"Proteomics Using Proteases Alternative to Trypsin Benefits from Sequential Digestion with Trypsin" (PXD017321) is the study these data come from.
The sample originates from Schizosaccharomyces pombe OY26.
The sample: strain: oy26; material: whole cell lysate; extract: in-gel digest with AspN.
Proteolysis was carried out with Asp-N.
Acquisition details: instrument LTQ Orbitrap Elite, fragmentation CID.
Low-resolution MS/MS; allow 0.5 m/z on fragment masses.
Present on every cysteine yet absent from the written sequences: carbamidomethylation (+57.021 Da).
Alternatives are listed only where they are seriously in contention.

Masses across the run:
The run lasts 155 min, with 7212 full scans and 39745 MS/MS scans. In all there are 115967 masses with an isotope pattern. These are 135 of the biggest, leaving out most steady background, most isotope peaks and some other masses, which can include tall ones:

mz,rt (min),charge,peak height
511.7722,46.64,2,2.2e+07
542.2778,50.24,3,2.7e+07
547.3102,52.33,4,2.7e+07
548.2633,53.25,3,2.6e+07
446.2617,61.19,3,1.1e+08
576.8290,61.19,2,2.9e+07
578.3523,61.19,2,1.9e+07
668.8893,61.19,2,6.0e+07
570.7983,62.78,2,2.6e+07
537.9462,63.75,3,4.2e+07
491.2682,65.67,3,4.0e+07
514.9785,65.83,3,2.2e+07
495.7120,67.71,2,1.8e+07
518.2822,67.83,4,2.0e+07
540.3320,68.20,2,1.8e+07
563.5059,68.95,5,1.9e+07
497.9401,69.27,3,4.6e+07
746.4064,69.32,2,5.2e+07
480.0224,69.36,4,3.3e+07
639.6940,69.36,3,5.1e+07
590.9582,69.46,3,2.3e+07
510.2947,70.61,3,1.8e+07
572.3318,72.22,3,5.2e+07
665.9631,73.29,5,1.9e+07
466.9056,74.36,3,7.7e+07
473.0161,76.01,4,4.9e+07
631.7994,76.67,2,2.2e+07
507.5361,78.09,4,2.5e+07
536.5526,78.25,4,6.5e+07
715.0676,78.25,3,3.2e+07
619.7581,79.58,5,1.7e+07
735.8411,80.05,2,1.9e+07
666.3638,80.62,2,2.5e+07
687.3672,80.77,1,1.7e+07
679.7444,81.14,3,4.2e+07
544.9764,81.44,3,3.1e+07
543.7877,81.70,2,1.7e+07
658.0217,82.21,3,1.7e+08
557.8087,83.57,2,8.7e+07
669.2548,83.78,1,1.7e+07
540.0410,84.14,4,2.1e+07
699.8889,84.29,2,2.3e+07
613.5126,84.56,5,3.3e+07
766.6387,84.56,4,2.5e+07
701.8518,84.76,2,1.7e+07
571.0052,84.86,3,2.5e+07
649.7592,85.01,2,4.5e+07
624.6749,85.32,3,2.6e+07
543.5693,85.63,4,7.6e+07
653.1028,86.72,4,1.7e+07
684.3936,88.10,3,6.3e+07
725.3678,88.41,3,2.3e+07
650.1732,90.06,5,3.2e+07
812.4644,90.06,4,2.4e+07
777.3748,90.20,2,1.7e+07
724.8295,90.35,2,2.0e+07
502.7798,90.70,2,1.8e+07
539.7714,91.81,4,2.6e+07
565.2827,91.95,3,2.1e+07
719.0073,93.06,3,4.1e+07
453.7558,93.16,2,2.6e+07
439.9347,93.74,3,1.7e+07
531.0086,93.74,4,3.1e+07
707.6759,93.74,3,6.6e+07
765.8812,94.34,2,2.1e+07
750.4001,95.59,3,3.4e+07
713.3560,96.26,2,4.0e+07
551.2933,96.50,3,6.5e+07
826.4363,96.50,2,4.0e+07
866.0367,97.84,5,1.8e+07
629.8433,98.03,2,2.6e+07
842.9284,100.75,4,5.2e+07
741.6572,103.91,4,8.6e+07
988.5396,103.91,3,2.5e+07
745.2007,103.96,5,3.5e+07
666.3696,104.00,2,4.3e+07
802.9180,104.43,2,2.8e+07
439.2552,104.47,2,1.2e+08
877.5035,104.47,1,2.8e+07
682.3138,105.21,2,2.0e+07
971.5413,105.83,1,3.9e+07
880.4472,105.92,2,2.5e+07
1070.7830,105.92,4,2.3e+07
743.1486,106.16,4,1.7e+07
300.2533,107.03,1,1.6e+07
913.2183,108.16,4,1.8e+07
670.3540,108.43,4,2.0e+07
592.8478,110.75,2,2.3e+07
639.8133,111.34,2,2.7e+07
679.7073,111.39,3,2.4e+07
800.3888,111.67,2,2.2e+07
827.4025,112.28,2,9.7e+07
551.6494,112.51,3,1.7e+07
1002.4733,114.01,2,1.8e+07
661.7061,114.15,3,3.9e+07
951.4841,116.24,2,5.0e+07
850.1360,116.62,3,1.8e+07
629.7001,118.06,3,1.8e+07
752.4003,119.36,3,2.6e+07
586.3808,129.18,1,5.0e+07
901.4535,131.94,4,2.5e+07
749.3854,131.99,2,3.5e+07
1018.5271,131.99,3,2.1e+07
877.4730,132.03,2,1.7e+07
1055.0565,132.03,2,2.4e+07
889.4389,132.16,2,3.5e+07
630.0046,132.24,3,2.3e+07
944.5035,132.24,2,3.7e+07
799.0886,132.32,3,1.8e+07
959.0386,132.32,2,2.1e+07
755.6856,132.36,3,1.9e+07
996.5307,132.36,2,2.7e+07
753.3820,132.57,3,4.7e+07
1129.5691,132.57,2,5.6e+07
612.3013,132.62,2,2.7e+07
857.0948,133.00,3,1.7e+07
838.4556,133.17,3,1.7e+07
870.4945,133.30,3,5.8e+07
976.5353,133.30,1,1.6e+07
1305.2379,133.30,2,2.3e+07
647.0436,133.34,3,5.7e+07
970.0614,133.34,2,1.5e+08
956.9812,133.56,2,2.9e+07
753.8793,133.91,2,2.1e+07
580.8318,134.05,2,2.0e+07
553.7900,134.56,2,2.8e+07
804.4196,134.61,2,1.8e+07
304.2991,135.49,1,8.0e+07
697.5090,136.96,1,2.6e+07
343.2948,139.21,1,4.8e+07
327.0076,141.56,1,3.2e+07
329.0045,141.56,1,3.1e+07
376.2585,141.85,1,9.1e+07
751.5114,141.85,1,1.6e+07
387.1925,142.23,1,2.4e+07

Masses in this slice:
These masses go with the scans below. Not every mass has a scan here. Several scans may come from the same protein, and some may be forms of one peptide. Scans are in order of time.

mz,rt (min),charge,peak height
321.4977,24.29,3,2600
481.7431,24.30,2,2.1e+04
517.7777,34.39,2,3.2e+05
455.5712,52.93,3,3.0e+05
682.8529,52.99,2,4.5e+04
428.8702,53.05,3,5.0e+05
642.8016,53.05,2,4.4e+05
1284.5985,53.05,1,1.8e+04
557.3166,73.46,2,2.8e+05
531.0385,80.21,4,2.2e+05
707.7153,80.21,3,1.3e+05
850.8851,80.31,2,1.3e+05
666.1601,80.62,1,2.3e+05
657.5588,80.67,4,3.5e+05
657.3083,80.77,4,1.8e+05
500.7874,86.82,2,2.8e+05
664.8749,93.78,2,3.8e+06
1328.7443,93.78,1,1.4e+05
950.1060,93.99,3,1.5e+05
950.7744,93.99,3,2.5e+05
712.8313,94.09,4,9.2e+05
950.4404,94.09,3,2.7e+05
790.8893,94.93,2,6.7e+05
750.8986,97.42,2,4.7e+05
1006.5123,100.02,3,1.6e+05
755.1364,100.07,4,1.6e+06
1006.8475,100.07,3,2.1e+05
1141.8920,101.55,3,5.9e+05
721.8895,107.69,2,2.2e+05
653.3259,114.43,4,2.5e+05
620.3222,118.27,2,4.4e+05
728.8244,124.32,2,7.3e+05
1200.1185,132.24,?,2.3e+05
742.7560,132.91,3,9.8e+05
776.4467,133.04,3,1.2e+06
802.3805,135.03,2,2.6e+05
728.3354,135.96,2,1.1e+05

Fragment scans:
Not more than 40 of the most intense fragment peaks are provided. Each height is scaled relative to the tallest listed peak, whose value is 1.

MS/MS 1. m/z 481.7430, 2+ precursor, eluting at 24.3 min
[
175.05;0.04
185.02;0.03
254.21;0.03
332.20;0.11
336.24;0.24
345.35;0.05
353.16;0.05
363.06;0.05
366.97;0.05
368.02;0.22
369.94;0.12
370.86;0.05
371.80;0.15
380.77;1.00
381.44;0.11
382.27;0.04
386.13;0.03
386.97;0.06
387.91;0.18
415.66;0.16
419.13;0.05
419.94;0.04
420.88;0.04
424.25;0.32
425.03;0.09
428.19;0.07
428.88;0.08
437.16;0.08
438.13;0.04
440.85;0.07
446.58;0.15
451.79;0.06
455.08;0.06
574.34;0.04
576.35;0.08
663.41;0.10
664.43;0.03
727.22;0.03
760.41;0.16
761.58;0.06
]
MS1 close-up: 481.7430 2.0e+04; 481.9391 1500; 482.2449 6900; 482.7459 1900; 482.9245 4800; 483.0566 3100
Assignment: DSPSTKEKA, probability 0.98
Peak identities: 175.05 (a(2)) | 185.02 (b(2)-H2O) | 332.20 (y(6)^2+) | 371.80 (y(7)-H2O^2+) | 380.77 (y(7)^2+) | 386.97 (b(4)) | 424.25 (y(8)^2+) | 576.35 (y(5)) | 663.41 (y(6)) | 664.43 (y(6) isotope) | 727.22 (b(7)-H2O) | 760.41 (y(7)) | 761.58 (y(7) isotope)

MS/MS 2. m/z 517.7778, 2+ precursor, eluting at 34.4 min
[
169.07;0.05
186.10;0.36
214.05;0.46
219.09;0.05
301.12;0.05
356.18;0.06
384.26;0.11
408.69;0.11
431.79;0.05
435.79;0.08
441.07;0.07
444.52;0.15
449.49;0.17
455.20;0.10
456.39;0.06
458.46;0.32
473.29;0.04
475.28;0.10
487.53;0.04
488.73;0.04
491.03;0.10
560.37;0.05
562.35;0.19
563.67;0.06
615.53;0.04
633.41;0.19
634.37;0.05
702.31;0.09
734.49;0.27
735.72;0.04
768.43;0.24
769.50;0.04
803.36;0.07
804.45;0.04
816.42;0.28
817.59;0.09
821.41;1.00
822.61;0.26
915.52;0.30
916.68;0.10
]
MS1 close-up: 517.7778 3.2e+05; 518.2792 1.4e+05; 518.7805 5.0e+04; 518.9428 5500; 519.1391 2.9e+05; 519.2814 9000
Assignment: NVSTASKGAVT, probability 0.99
Peak identities: 186.10 (a(2)) | 214.05 (b(2)) | 219.09 (y(2)) | 301.12 (b(3)) | 384.26 (b(4)-H2O) | 408.69 (b(9)^2+) | 455.20 (b(5)-H2O) | 458.46 (b(10)^2+) | 473.29 (b(5)) | 475.28 (y(5)) | 560.37 (b(6)) | 562.35 (y(6)) | 633.41 (y(7)) | 634.37 (y(7) isotope) | 734.49 (y(8)) | 803.36 (y(9)-H2O) | 816.42 (b(9)) | 817.59 (b(9) isotope) | 821.41 (y(9)) | 822.61 (y(9) isotope) | 915.52 (b(10)) | 916.68 (b(10) isotope)

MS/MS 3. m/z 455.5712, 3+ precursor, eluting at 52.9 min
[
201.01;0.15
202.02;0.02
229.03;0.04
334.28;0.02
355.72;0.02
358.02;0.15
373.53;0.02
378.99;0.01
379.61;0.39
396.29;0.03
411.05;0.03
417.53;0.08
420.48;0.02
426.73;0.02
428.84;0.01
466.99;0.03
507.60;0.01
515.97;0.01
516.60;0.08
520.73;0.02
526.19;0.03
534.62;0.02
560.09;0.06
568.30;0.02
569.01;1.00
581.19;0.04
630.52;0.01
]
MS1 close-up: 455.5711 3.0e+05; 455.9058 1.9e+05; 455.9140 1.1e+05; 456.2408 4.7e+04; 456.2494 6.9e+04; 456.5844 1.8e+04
Assignment: DIPTKSMHLHVS, probability 0.90
Peak identities: 201.01 (a(2)) | 229.03 (b(2)) | 379.61 (y(10)^3+) | 417.53 (y(11)^3+) | 569.01 (y(10)^2+)

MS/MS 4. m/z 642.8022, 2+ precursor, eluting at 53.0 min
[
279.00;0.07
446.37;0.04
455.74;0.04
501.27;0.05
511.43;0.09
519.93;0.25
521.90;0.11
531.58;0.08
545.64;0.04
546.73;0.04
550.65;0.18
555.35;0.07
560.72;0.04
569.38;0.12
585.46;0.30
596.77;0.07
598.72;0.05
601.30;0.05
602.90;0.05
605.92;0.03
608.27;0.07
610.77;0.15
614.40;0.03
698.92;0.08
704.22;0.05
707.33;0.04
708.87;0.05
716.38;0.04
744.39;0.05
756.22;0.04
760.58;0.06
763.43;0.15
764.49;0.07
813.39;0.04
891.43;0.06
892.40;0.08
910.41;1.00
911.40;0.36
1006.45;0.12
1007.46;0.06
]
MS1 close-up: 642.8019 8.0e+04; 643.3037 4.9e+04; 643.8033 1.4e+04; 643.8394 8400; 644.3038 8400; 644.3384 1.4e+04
Assignment: DMKPSGKYVME, probability 0.99
Peak identities: 279.00 (y(2)) | 455.74 (y(8)^2+) | 519.93 (y(9)^2+) | 569.38 (b(10)^2+) | 585.46 (y(10)^2+) | 716.38 (a(7)) | 744.39 (b(7)) | 813.39 (y(7)) | 892.40 (y(8)-H2O) | 910.41 (y(8)) | 911.40 (y(8) isotope) | 1006.45 (b(9)) | 1007.46 (b(9) isotope)

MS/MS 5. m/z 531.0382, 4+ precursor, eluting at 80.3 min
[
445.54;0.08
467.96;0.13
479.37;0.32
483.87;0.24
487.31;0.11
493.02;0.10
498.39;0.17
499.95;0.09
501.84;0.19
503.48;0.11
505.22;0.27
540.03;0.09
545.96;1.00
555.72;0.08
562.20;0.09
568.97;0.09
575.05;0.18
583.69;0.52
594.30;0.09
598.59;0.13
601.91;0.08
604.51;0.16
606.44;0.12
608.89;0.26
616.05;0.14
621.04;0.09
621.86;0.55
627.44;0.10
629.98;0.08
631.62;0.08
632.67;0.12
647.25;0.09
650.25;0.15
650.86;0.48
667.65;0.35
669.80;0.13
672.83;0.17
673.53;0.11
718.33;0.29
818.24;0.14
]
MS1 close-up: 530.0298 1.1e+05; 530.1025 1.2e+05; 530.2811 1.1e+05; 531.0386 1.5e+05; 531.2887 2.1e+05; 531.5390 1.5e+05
Assignment: DGSNITVTGKTLAENLRGFK, probability 0.99
Peak identities: 479.37 (y(13)^3+) | 487.31 (b(5) or b(10)^2+) | 545.96 (y(15)^3+) | 575.05 (y(10)^2+) | 583.69 (y(16)^3+) | 594.30 (b(12)^2+) | 629.98 (b(13)^2+ or y(11)-H2O^2+) | 650.86 (y(18)^3+) | 667.65 (y(12)^2+) | 818.24 (y(15)^2+)

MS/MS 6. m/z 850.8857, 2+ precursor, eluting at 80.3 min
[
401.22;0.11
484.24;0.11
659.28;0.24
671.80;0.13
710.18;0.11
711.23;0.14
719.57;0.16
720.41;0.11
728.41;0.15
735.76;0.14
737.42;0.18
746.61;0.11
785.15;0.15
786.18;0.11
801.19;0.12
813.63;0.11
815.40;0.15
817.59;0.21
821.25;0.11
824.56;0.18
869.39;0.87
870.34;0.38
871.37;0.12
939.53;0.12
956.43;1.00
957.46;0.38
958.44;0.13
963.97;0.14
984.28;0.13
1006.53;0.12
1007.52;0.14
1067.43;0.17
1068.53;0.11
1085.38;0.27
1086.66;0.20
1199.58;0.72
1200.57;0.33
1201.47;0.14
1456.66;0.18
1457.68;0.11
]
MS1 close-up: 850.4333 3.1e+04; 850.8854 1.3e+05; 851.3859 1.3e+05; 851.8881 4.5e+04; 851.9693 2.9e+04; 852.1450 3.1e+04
Assignment: MIGSINESPIEEHMN, probability 0.99
Peak identities: 401.22 (y(3)) | 484.24 (b(5)-H2O) | 659.28 (y(5)) | 728.41 (b(7)-NH3) | 815.40 (b(8)-NH3) | 869.39 (y(7)) | 870.34 (y(7) isotope) | 956.43 (y(8)) | 957.46 (y(8) isotope) | 1067.43 (y(9)-H2O) | 1068.53 (y(9)-H2O isotope) | 1085.38 (y(9)) | 1199.58 (y(10)) | 1200.57 (y(10) isotope) | 1456.66 (y(13)) | 1457.68 (y(13) isotope)

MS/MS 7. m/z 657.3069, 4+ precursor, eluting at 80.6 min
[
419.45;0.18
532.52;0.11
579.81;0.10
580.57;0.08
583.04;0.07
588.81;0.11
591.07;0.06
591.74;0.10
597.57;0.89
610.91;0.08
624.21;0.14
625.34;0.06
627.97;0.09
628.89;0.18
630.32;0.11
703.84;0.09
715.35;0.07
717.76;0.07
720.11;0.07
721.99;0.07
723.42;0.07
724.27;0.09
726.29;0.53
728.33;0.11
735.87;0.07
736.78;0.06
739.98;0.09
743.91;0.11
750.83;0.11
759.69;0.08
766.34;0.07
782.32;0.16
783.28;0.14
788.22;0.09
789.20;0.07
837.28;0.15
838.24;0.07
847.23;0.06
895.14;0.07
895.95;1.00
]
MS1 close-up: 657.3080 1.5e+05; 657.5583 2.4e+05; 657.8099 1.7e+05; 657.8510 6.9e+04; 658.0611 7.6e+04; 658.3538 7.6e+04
Assignment: DPHQQACPEIYEGLYSLQHRGQ, probability 0.90
Peak identities: 419.45 (b(7)^2+) | 532.52 (b(9)^2+) | 579.81 (y(10)^2+ or b(10)-H2O^2+) | 588.81 (b(10)^2+) | 597.57 (y(15)^3+) | 726.29 (y(12)^2+) | 782.32 (y(13)^2+) | 837.28 (b(7)) | 838.24 (b(7) isotope)

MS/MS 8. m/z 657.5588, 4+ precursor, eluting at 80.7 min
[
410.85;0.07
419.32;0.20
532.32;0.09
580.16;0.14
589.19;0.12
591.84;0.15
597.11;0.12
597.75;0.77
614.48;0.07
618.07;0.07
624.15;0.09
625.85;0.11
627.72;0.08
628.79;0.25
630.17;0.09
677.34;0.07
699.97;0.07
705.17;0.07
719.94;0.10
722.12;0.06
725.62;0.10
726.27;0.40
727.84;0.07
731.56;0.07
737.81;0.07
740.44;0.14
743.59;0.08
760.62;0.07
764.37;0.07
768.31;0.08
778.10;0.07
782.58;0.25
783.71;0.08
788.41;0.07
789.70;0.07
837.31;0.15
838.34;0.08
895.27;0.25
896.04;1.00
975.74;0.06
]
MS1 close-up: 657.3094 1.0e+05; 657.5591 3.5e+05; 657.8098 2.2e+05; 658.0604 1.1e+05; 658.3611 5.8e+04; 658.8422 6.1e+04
Assignment: DPHQQACPEIYEGLYSLQHRGQ via the M+1 peak, probability 0.60
Peak identities: 419.32 (b(7)^2+) | 532.32 (b(9)^2+) | 589.19 (b(5)-NH3 or b(10)^2+) | 597.75 (y(15)^3+) | 677.34 (b(6)) | 726.27 (y(12)^2+) | 782.58 (y(13)^2+) | 837.31 (b(7)) | 838.34 (b(7) isotope) | 895.27 (y(15)^2+) | 975.74 (y(16)^2+)

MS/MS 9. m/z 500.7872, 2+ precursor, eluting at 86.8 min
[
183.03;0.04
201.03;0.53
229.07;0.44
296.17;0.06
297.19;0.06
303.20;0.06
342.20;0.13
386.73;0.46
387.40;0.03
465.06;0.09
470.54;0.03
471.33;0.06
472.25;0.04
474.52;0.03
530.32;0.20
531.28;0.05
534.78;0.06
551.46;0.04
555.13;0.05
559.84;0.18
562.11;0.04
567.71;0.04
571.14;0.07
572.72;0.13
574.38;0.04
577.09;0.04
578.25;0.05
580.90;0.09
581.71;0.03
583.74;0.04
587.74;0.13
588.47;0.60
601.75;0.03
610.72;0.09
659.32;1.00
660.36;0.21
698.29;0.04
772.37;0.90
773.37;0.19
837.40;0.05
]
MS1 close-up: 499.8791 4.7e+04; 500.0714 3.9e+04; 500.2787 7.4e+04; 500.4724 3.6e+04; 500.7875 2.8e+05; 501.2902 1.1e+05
Assignment: DLIENLGVK, probability 0.99
Peak identities: 201.03 (a(2)) | 229.07 (b(2)) | 303.20 (y(3)) | 342.20 (b(3)) | 386.73 (y(7)^2+) | 471.33 (b(4)) | 530.32 (y(5)) | 531.28 (y(5) isotope) | 659.32 (y(6)) | 660.36 (y(6) isotope) | 698.29 (b(6)) | 772.37 (y(7)) | 773.37 (y(7) isotope) | 837.40 (b(8)-NH3)

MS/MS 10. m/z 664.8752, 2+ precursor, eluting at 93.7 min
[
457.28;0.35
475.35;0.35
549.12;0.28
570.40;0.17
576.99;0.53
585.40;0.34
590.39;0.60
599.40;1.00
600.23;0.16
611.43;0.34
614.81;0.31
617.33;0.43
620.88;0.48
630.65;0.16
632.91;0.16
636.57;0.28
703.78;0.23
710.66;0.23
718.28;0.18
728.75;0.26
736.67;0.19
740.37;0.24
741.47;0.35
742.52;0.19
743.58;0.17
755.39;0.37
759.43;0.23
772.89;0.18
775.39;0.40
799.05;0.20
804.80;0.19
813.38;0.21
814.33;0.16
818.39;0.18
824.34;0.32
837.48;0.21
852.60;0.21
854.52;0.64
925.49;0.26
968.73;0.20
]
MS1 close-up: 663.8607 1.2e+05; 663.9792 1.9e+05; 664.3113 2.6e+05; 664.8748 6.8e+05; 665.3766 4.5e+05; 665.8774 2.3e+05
Assignment: DVIEINAVKNTL, probability 0.99
Peak identities: 457.28 (b(4)) | 475.35 (y(4)) | 570.40 (b(5)) | 599.40 (b(11)^2+) | 755.39 (b(7)) | 759.43 (y(7)) | 837.48 (b(8)-NH3) | 854.52 (b(8))

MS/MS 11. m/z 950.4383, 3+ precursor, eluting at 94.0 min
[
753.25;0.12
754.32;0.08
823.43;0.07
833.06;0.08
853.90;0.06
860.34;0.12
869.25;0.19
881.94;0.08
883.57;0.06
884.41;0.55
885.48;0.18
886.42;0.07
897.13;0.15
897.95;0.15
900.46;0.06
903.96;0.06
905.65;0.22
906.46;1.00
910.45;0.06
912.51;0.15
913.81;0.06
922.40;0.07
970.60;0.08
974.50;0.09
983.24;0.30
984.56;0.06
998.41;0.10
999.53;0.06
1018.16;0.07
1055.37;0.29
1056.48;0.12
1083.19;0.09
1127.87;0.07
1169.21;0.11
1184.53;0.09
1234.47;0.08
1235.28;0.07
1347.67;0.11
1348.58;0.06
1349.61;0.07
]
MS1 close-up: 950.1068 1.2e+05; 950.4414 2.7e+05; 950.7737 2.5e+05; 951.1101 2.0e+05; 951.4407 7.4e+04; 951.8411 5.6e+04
Assignment: DMKKPQVGIASCWYEGNPCNMHLL via the M+1 peak, probability 0.70; or DMKKPQ[Deamidated]VGIASCWYEGNPCNMHLL, probability 0.15
A deamidated peptide is hard to tell from a heavier isotope of the unmodified one.
Peak identities (best match): 833.06 (b(14)^2+) | 881.94 (y(14)-H2O^2+) | 884.41 (y(7) or b(8)) | 906.46 (b(23)^3+) | 983.24 (y(16)^2+ or b(17)^2+) | 998.41 (y(8)) | 999.53 (y(8) isotope) | 1055.37 (y(9)) | 1056.48 (y(9) isotope) | 1184.53 (y(10)) | 1347.67 (y(11)) | 1348.58 (y(11) isotope)

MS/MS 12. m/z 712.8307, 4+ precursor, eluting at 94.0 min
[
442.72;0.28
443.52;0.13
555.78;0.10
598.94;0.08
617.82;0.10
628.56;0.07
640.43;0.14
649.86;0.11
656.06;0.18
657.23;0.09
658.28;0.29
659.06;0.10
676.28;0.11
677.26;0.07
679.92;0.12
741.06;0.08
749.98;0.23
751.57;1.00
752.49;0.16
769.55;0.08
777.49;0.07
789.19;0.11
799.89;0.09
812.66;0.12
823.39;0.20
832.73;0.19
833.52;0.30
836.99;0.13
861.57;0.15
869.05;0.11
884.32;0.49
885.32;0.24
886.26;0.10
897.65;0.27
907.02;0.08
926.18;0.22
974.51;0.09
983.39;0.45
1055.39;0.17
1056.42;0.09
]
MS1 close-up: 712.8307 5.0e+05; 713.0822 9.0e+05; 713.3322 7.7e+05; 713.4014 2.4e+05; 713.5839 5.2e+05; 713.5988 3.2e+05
Assignment: DMKKPQVGIASCWYEGNPCNMHLL, probability 0.90
Peak identities: 442.72 (b(8)^2+ or y(7)^2+) | 555.78 (b(14)^3+) | 598.94 (b(15)^3+) | 617.82 (b(16)^3+) | 658.28 (b(12)^2+) | 751.57 (b(13)^2+) | 832.73 (b(14)^2+) | 884.32 (y(7) or b(8)) | 897.65 (b(15)^2+) | 926.18 (b(16)^2+ or y(15)^2+) | 983.39 (y(16)^2+ or b(17)^2+) | 1055.39 (y(9)) | 1056.42 (y(9) isotope)

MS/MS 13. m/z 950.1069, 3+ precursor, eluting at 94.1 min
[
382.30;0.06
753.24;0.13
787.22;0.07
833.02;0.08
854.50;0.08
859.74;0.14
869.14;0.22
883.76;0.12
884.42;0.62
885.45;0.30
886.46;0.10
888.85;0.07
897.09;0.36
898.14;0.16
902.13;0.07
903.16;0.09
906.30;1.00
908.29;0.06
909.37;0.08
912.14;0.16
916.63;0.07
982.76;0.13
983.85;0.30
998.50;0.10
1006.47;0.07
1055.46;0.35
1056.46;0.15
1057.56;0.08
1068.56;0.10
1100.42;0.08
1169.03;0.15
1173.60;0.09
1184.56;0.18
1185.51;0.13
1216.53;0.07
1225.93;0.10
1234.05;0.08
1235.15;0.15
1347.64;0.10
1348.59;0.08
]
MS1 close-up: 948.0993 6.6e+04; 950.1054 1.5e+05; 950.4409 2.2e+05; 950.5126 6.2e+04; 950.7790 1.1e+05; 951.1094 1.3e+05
Assignment: DMKKPQVGIASCWYEGNPCNMHLL, probability 0.90
Peak identities: 382.30 (y(3)) | 833.02 (b(14)^2+) | 884.42 (y(7)) | 885.45 (y(7) isotope) | 897.09 (b(15)^2+) | 912.14 (y(23)^3+) | 982.76 (y(16)^2+ or b(17)^2+) | 998.50 (y(8)) | 1055.46 (y(9)) | 1056.46 (y(9) isotope) | 1068.56 (b(10)) | 1173.60 (y(20)^2+) | 1184.56 (y(10)) | 1185.51 (y(10) isotope) | 1234.05 (b(21)^2+) | 1347.64 (y(11)) | 1348.59 (y(11) isotope)

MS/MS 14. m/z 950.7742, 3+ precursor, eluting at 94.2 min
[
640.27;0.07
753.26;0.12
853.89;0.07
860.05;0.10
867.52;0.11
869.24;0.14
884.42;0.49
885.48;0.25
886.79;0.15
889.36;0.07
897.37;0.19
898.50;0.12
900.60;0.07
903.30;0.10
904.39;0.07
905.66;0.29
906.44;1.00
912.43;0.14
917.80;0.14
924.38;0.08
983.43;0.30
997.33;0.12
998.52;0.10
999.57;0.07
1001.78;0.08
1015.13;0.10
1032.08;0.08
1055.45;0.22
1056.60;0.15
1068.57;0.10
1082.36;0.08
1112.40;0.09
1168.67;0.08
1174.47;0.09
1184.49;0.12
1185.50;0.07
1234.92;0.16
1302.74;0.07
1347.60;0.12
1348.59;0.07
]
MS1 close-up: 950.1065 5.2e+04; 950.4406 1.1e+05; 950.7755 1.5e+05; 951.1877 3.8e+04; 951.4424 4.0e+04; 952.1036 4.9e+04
Assignment: DMKKPQVGIASCWYEGNPCNMHLL via the M+2 peak, probability 0.90
Peak identities: 867.52 (b(8)-NH3 or y(7)-NH3) | 884.42 (y(7) or b(8)) | 897.37 (b(15)^2+) | 906.44 (b(23)^3+) | 983.43 (y(16)^2+ or b(17)^2+) | 1055.45 (y(9)) | 1056.60 (y(9) isotope) | 1068.57 (b(10)) | 1168.67 (b(20)^2+) | 1184.49 (y(10)) | 1185.50 (y(10) isotope) | 1302.74 (b(22)^2+) | 1347.60 (y(11)) | 1348.59 (y(11) isotope)

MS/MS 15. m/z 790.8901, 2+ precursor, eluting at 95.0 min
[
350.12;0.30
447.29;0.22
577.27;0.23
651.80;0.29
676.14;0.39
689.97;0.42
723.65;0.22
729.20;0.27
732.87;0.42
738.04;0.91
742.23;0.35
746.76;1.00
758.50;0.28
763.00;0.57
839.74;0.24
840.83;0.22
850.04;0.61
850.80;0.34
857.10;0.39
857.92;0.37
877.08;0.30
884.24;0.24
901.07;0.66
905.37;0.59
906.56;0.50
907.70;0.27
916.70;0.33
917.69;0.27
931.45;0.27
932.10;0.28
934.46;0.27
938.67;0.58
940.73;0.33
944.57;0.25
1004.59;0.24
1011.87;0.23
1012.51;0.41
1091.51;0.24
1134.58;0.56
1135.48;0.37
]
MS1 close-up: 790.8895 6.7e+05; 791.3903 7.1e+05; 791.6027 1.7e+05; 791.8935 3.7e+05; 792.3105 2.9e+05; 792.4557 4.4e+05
Assignment: DDFQAVSNRTPFIA, probability 0.99
Peak identities: 350.12 (y(3)) | 447.29 (y(4)) | 577.27 (b(5)) | 676.14 (b(6)) | 689.97 (b(12)^2+) | 877.08 (b(8)) | 905.37 (y(8)) | 1004.59 (y(9)) | 1134.58 (b(10)) | 1135.48 (b(10) isotope)

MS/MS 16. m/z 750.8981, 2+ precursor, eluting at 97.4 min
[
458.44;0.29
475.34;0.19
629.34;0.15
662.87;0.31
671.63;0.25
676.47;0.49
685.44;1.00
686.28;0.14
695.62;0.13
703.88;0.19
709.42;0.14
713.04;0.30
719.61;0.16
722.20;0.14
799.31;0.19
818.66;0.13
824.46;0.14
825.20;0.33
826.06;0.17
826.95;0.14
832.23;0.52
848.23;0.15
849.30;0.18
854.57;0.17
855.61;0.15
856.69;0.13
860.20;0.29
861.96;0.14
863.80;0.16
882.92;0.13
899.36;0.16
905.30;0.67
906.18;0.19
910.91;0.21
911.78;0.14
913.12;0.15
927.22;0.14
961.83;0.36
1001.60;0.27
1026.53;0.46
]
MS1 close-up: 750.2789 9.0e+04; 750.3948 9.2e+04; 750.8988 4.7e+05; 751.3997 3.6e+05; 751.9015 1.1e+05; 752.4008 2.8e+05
Against scan 10, this peptide measures about 172.05 Da heavier. The peaks in common include scan 10's y(4). Shifted by that mass, divided by the ion's charge: that scan's b(4) to 629.34 (b(6) here), b(8) to 1026.53 (b(10) here), b(11)^2+ to 685.44 (b(13)^2+ here).
Assignment: DGDVIEINAVKNTL, probability 0.90
Peak identities: 475.34 (y(4)) | 629.34 (b(6)) | 685.44 (b(13)^2+) | 854.57 (y(8)-H2O) | 1001.60 (y(9)) | 1026.53 (b(10))

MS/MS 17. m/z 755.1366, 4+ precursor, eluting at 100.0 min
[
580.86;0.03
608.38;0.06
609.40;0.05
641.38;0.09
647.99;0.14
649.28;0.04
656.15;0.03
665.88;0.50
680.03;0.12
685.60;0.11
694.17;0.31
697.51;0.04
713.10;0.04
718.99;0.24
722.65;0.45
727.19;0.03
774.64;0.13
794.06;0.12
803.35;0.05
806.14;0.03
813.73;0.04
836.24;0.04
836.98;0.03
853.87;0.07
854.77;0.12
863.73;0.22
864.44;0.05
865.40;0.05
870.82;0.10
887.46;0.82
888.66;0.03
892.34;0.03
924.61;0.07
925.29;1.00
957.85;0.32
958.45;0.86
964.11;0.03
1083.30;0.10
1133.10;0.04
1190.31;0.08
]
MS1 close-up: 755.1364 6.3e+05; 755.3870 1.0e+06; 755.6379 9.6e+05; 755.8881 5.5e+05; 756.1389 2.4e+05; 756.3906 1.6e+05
Assignment: DGRFSGGSHGFLIGHVDPEAQVGGPIALVQ, probability 0.90
Peak identities: 680.03 (b(20)^3+) | 697.51 (y(7)) | 722.65 (b(21)^3+) | 774.64 (b(23)^3+) | 863.73 (b(26)^3+) | 870.82 (b(17)^2+) | 887.46 (b(27)^3+) | 925.29 (b(28)^3+) | 957.85 (b(29)^3+) | 958.45 (b(10)) | 1083.30 (b(21)^2+)

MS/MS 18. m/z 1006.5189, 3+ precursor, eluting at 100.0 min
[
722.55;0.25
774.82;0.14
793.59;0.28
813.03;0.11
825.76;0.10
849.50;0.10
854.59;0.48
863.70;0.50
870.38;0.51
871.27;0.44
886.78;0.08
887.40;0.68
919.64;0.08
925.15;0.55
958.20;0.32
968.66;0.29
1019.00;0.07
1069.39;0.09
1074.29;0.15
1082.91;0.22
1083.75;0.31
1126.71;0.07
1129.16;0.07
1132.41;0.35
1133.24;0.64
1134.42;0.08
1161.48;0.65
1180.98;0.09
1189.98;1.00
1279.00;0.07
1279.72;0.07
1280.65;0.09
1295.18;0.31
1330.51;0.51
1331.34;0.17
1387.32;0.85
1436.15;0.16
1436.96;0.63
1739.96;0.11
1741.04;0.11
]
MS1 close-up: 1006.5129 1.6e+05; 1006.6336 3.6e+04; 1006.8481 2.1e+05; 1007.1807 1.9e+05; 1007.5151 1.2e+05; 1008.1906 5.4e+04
The same neutral mass as scan 17, in a different charge state and at about the same time. Shared peaks include that scan's b(10), b(17)^2+, b(21)^2+, b(21)^3+ and b(26)^3+.
Assignment: DGRFSGGSHGFLIGHVDPEAQVGGPIALVQ, probability 0.90
Peak identities: 722.55 (b(21)^3+) | 793.59 (b(24)^3+) | 813.03 (b(16)^2+) | 825.76 (b(25)^3+) | 863.70 (b(26)^3+) | 870.38 (b(17)^2+) | 958.20 (b(10)) | 1019.00 (b(20)^2+) | 1074.29 (b(21)-NH3^2+ or b(21)-H2O^2+) | 1082.91 (b(21)^2+) | 1132.41 (b(22)^2+) | 1161.48 (b(23)^2+) | 1180.98 (b(24)-NH3^2+ or b(24)-H2O^2+) | 1189.98 (b(24)^2+) | 1330.51 (b(27)^2+) | 1436.15 (b(29)^2+)

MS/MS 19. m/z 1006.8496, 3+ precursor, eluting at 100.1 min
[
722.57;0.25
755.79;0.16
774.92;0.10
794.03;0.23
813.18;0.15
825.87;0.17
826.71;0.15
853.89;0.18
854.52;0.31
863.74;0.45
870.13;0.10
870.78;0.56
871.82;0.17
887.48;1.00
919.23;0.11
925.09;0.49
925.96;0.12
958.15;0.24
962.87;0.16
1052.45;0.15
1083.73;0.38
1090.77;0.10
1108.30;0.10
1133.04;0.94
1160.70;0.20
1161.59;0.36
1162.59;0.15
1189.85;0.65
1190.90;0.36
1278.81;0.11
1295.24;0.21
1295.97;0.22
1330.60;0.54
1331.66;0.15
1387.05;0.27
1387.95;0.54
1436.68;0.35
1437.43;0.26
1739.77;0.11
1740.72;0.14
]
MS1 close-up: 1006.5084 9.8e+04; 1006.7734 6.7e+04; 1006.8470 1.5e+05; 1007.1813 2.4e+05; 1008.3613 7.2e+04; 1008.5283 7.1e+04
Compared with scan 18, this peptide measures about 0.99 Da heavier. The peaks in common include scan 18's b(16)^2+, b(17)^2+, b(23)^2+, b(24)^2+, b(24)^3+, b(26)^3+ and b(27)^2+.
Assignment: DGRFSGGSHGFLIGHVDPEAQ[Deamidated]VGGPIALVQ, probability 0.50; or DGRFSGGSHGFLIGHVDPEAQVGGPIALVQ via the M+1 peak, probability 0.35
A deamidated peptide is hard to tell from a heavier isotope of the unmodified one.
Peak identities (best match): 755.79 (b(22)^3+) | 774.92 (b(23)^3+) | 794.03 (b(24)^3+) | 813.18 (b(16)^2+) | 863.74 (b(26)^3+) | 870.78 (b(17)^2+) | 887.48 (b(27)^3+) | 919.23 (b(18)^2+) | 925.09 (b(28)^3+) | 1083.73 (b(21)^2+) | 1133.04 (b(22)^2+) | 1161.59 (b(23)^2+) | 1189.85 (b(24)^2+) | 1295.24 (b(26)^2+) | 1330.60 (b(27)^2+) | 1387.05 (b(28)^2+) | 1436.68 (b(29)^2+) | 1739.77 (b(17)) | 1740.72 (b(17) isotope)

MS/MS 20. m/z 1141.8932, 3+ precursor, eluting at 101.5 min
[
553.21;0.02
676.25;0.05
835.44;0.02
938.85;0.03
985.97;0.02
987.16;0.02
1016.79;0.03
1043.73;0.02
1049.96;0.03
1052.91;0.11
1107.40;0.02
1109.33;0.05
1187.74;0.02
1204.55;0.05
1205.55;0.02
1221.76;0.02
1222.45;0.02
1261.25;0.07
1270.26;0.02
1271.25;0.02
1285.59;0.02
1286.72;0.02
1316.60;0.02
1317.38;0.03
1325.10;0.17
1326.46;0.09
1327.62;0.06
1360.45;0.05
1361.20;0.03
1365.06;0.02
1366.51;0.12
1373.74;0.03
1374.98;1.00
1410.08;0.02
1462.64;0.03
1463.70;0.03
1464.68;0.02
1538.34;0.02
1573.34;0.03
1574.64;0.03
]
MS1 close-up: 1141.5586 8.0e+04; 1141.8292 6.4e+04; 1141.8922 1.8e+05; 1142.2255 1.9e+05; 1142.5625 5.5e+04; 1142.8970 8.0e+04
Assignment: no reliable match

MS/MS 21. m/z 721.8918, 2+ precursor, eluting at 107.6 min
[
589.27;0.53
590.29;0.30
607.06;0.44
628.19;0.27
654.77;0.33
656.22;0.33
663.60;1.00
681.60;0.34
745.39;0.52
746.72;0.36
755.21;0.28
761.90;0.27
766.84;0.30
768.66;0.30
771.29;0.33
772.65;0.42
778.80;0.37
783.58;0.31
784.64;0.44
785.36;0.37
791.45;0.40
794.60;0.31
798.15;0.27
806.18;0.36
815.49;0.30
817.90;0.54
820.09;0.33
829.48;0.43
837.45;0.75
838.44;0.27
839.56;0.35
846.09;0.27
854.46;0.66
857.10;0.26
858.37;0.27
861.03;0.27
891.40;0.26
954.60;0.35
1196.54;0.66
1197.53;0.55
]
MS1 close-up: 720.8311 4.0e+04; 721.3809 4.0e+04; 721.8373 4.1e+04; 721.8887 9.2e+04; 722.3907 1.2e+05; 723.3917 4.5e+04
Assignment: DLIENLGVKDVEV, probability 0.99
Peak identities: 589.27 (y(5)) | 745.39 (y(7)) | 755.21 (b(7)) | 854.46 (b(8)) | 858.37 (y(8)) | 1196.54 (b(11)) | 1197.53 (b(11) isotope)

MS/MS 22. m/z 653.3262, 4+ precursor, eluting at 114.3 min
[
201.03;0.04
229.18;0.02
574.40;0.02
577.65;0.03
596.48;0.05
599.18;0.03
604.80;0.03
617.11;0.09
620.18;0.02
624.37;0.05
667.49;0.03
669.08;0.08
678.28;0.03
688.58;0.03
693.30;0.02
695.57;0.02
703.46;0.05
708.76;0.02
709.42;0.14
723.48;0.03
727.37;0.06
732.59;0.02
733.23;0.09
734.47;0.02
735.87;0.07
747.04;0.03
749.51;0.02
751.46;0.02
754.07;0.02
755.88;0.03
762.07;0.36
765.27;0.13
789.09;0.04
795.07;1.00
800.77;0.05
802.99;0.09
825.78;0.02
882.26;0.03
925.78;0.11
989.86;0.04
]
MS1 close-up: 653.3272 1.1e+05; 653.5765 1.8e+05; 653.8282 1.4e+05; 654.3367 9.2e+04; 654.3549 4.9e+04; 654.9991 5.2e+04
Assignment: DIVSAFQSYGEFITGKIDEPTRH, probability 0.90
Peak identities: 201.03 (a(2)) | 229.18 (b(2)) | 599.18 (b(11)^2+) | 709.42 (y(18)^3+) | 762.07 (y(20)^3+) | 795.07 (y(21)^3+) | 882.26 (y(15)^2+) | 925.78 (y(16)^2+)

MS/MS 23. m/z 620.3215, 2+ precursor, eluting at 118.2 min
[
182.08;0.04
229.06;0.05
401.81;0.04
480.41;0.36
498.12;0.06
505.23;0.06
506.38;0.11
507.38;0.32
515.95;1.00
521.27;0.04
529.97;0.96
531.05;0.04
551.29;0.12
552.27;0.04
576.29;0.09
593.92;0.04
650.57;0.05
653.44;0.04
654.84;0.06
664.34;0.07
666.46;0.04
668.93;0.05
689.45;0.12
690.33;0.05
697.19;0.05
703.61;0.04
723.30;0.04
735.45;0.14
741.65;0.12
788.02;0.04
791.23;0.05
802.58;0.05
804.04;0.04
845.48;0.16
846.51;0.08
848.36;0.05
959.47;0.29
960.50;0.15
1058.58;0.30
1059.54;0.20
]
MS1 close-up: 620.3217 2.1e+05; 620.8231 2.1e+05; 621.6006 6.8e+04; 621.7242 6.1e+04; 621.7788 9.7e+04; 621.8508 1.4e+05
Assignment: DIFEALRNVY, probability 0.99
Peak identities: 182.08 (y(1)) | 229.06 (b(2)) | 480.41 (b(8)^2+) | 505.23 (b(4)) | 506.38 (y(8)^2+) | 529.97 (b(9)^2+) | 551.29 (y(4)) | 552.27 (y(4) isotope) | 576.29 (b(5)) | 664.34 (y(5)) | 689.45 (b(6)) | 690.33 (b(6) isotope) | 735.45 (y(6)) | 845.48 (b(7)) | 959.47 (b(8)) | 960.50 (b(8) isotope) | 1058.58 (b(9)) | 1059.54 (b(9) isotope)

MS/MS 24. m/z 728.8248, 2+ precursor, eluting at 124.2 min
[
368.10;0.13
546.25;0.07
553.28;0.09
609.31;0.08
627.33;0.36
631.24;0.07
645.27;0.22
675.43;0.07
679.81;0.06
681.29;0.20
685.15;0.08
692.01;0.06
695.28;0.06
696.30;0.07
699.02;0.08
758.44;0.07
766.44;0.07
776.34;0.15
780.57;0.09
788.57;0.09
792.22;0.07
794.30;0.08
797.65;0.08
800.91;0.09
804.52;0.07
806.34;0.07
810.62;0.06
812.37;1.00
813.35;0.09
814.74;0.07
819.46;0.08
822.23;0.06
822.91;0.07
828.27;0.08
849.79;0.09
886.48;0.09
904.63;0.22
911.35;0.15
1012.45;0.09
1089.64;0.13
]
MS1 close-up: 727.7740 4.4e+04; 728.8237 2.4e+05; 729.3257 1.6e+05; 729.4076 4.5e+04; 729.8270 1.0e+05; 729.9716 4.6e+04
Assignment: DSIETVMQGQWY, probability 0.99
Peak identities: 368.10 (y(2)) | 546.25 (b(5)) | 553.28 (y(4)) | 627.33 (b(6)-H2O) | 645.27 (b(6)) | 681.29 (y(5)) | 758.44 (b(7)-H2O) | 776.34 (b(7)) | 794.30 (y(6)-H2O) | 812.37 (y(6)) | 813.35 (y(6) isotope) | 886.48 (b(8)-H2O) | 911.35 (y(7)) | 1012.45 (y(8))

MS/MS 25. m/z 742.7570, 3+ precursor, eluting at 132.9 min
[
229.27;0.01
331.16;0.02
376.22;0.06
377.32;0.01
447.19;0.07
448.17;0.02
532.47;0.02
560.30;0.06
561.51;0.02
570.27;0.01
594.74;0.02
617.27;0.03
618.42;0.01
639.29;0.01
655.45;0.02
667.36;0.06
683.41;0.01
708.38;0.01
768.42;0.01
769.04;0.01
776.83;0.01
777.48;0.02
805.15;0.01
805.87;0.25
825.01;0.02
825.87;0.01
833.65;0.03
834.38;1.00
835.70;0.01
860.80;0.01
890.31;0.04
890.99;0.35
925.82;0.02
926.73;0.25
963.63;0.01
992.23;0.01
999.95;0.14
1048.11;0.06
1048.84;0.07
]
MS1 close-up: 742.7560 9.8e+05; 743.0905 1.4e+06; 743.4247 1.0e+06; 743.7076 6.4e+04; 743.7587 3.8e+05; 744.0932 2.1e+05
Assignment: DLFAIGGIPSVLKYLHAEGLI, probability 0.90
Peak identities: 376.22 (b(3)) | 377.32 (b(3) isotope) | 447.19 (b(4)) | 448.17 (b(4) isotope) | 560.30 (b(5)) | 617.27 (b(6)) | 618.42 (b(6) isotope) | 805.87 (y(15)^2+) | 825.01 (y(16)-H2O^2+) | 834.38 (y(16)^2+) | 890.99 (y(17)^2+) | 999.95 (y(19)^2+) | 1048.11 (b(20)^2+)

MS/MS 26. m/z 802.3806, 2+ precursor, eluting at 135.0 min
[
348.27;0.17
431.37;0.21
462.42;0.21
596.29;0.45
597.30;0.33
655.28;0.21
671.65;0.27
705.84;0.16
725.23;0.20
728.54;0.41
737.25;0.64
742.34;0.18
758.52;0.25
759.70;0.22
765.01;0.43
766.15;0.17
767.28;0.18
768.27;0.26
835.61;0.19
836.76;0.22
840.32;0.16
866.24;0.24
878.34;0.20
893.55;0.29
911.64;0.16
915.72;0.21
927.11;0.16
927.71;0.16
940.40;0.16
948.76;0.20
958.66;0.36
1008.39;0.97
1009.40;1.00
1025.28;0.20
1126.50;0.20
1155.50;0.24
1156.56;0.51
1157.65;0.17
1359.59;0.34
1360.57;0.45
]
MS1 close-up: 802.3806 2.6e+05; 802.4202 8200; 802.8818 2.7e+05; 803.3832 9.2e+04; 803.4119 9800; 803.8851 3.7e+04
Assignment: DVSFFPTDDTSFLL, probability 0.90
Peak identities: 431.37 (b(4)-H2O) | 596.29 (b(5)) | 911.64 (y(8)) | 1008.39 (y(9)) | 1155.50 (y(10)) | 1359.59 (b(12))

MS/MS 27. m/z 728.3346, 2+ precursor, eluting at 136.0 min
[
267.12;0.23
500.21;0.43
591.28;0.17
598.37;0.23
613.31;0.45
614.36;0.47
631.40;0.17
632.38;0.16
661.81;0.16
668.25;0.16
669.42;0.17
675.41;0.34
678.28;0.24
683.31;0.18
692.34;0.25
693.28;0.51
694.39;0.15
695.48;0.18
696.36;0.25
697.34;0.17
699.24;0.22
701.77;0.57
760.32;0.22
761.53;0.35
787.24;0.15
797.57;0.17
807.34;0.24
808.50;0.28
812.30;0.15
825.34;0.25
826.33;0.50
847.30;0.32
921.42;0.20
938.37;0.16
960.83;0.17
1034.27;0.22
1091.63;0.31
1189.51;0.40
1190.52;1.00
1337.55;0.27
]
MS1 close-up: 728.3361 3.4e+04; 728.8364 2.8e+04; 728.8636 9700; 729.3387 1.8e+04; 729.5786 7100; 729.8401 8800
Assignment: [Acetyl]-SWTTIESDAGVFT, probability 0.90
Peak identities: 267.12 (y(2)) | 500.21 (b(4)-H2O) | 591.28 (y(6)-H2O) | 613.31 (b(5)-H2O) | 631.40 (b(5)) | 678.28 (y(7)-H2O) | 696.36 (y(7)) | 760.32 (b(6)) | 807.34 (y(8)-H2O) | 825.34 (y(8)) | 847.30 (b(7)) | 938.37 (y(9)) | 1189.51 (b(11))

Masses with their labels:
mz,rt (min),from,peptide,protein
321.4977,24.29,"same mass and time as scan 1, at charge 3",DSPSTKEKA,isp4
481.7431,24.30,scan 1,DSPSTKEKA,isp4
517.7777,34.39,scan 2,NVSTASKGAVT,SPAC17G8.06c
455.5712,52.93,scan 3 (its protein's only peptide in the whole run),DIPTKSMHLHVS,dsd1 (rests on one peptide)
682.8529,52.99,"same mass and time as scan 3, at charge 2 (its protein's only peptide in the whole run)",DIPTKSMHLHVS,dsd1 (rests on one peptide)
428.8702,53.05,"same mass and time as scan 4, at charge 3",DMKPSGKYVME,SPAC17G8.06c
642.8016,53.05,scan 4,DMKPSGKYVME,SPAC17G8.06c
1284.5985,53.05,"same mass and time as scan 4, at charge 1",DMKPSGKYVME,SPAC17G8.06c
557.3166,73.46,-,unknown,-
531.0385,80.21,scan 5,DGSNITVTGKTLAENLRGFK,SPAC17G8.06c
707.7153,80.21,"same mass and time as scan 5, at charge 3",DGSNITVTGKTLAENLRGFK,SPAC17G8.06c
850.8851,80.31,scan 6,MIGSINESPIEEHMN,isp4
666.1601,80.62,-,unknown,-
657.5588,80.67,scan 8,DPHQQACPEIYEGLYSLQHRGQ via the M+1 peak (uncertain),"ade4, if the peptide is right"
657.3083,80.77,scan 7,DPHQQACPEIYEGLYSLQHRGQ,ade4
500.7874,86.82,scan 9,DLIENLGVK,uch2
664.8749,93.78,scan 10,DVIEINAVKNTL,SPAC17G8.06c
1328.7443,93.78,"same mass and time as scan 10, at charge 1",DVIEINAVKNTL,SPAC17G8.06c
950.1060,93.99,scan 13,DMKKPQVGIASCWYEGNPCNMHLL,SPAC17G8.06c
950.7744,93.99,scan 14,DMKKPQVGIASCWYEGNPCNMHLL via the M+2 peak,SPAC17G8.06c
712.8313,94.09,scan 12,DMKKPQVGIASCWYEGNPCNMHLL,SPAC17G8.06c
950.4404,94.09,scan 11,DMKKPQVGIASCWYEGNPCNMHLL via the M+1 peak (uncertain),SPAC17G8.06c
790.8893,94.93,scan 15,DDFQAVSNRTPFIA,SPAC17G8.06c
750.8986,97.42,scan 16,DGDVIEINAVKNTL,SPAC17G8.06c
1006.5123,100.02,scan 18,DGRFSGGSHGFLIGHVDPEAQVGGPIALVQ,SPAC17G8.06c
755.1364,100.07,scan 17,DGRFSGGSHGFLIGHVDPEAQVGGPIALVQ,SPAC17G8.06c
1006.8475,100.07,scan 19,DGRFSGGSHGFLIGHVDPEAQ[Deamidated]VGGPIALVQ (uncertain),SPAC17G8.06c
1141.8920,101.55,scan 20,unknown,-
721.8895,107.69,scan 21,DLIENLGVKDVEV,uch2
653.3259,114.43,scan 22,DIVSAFQSYGEFITGKIDEPTRH,SPAC17G8.06c
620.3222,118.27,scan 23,DIFEALRNVY,ade4
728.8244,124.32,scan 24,DSIETVMQGQWY,SPAC17G8.06c
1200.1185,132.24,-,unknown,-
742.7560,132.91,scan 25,DLFAIGGIPSVLKYLHAEGLI,SPAC17G8.06c
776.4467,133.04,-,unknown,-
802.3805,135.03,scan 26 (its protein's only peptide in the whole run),DVSFFPTDDTSFLL,SPAC3C7.04 (rests on one peptide)
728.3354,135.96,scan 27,[Acetyl]-SWTTIESDAGVFT,uch2

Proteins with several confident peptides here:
- Scans 1 and 6: 2 peptides of Sexual differentiation process protein isp4 (isp4, P40900). These scans cover residues 1-24 of its 785 residues.
- Scans 2, 4, 5, 10, 11, 12, 13, 14, 15, 16, 17, 18, 19, 22, 24 and 25: 11 peptides of Dihydroxy-acid dehydratase, mitochondrial (SPAC17G8.06c, Q10318). These scans cover residues 66-89, 137-148, 197-219, 329-394, 507-550 and 584-594 of its 598 residues.
- Scans 7 and 23: 2 peptides of Amidophosphoribosyltransferase (ade4, P41390). These scans cover residues 11-32 and 155-164 of its 533 residues. Scan 8 may belong here too.
- Scans 9, 21 and 27: 3 peptides of Ubiquitin carboxyl-terminal hydrolase 2 (uch2, Q9UUB6). These scans cover residues 2-27 of its 300 residues.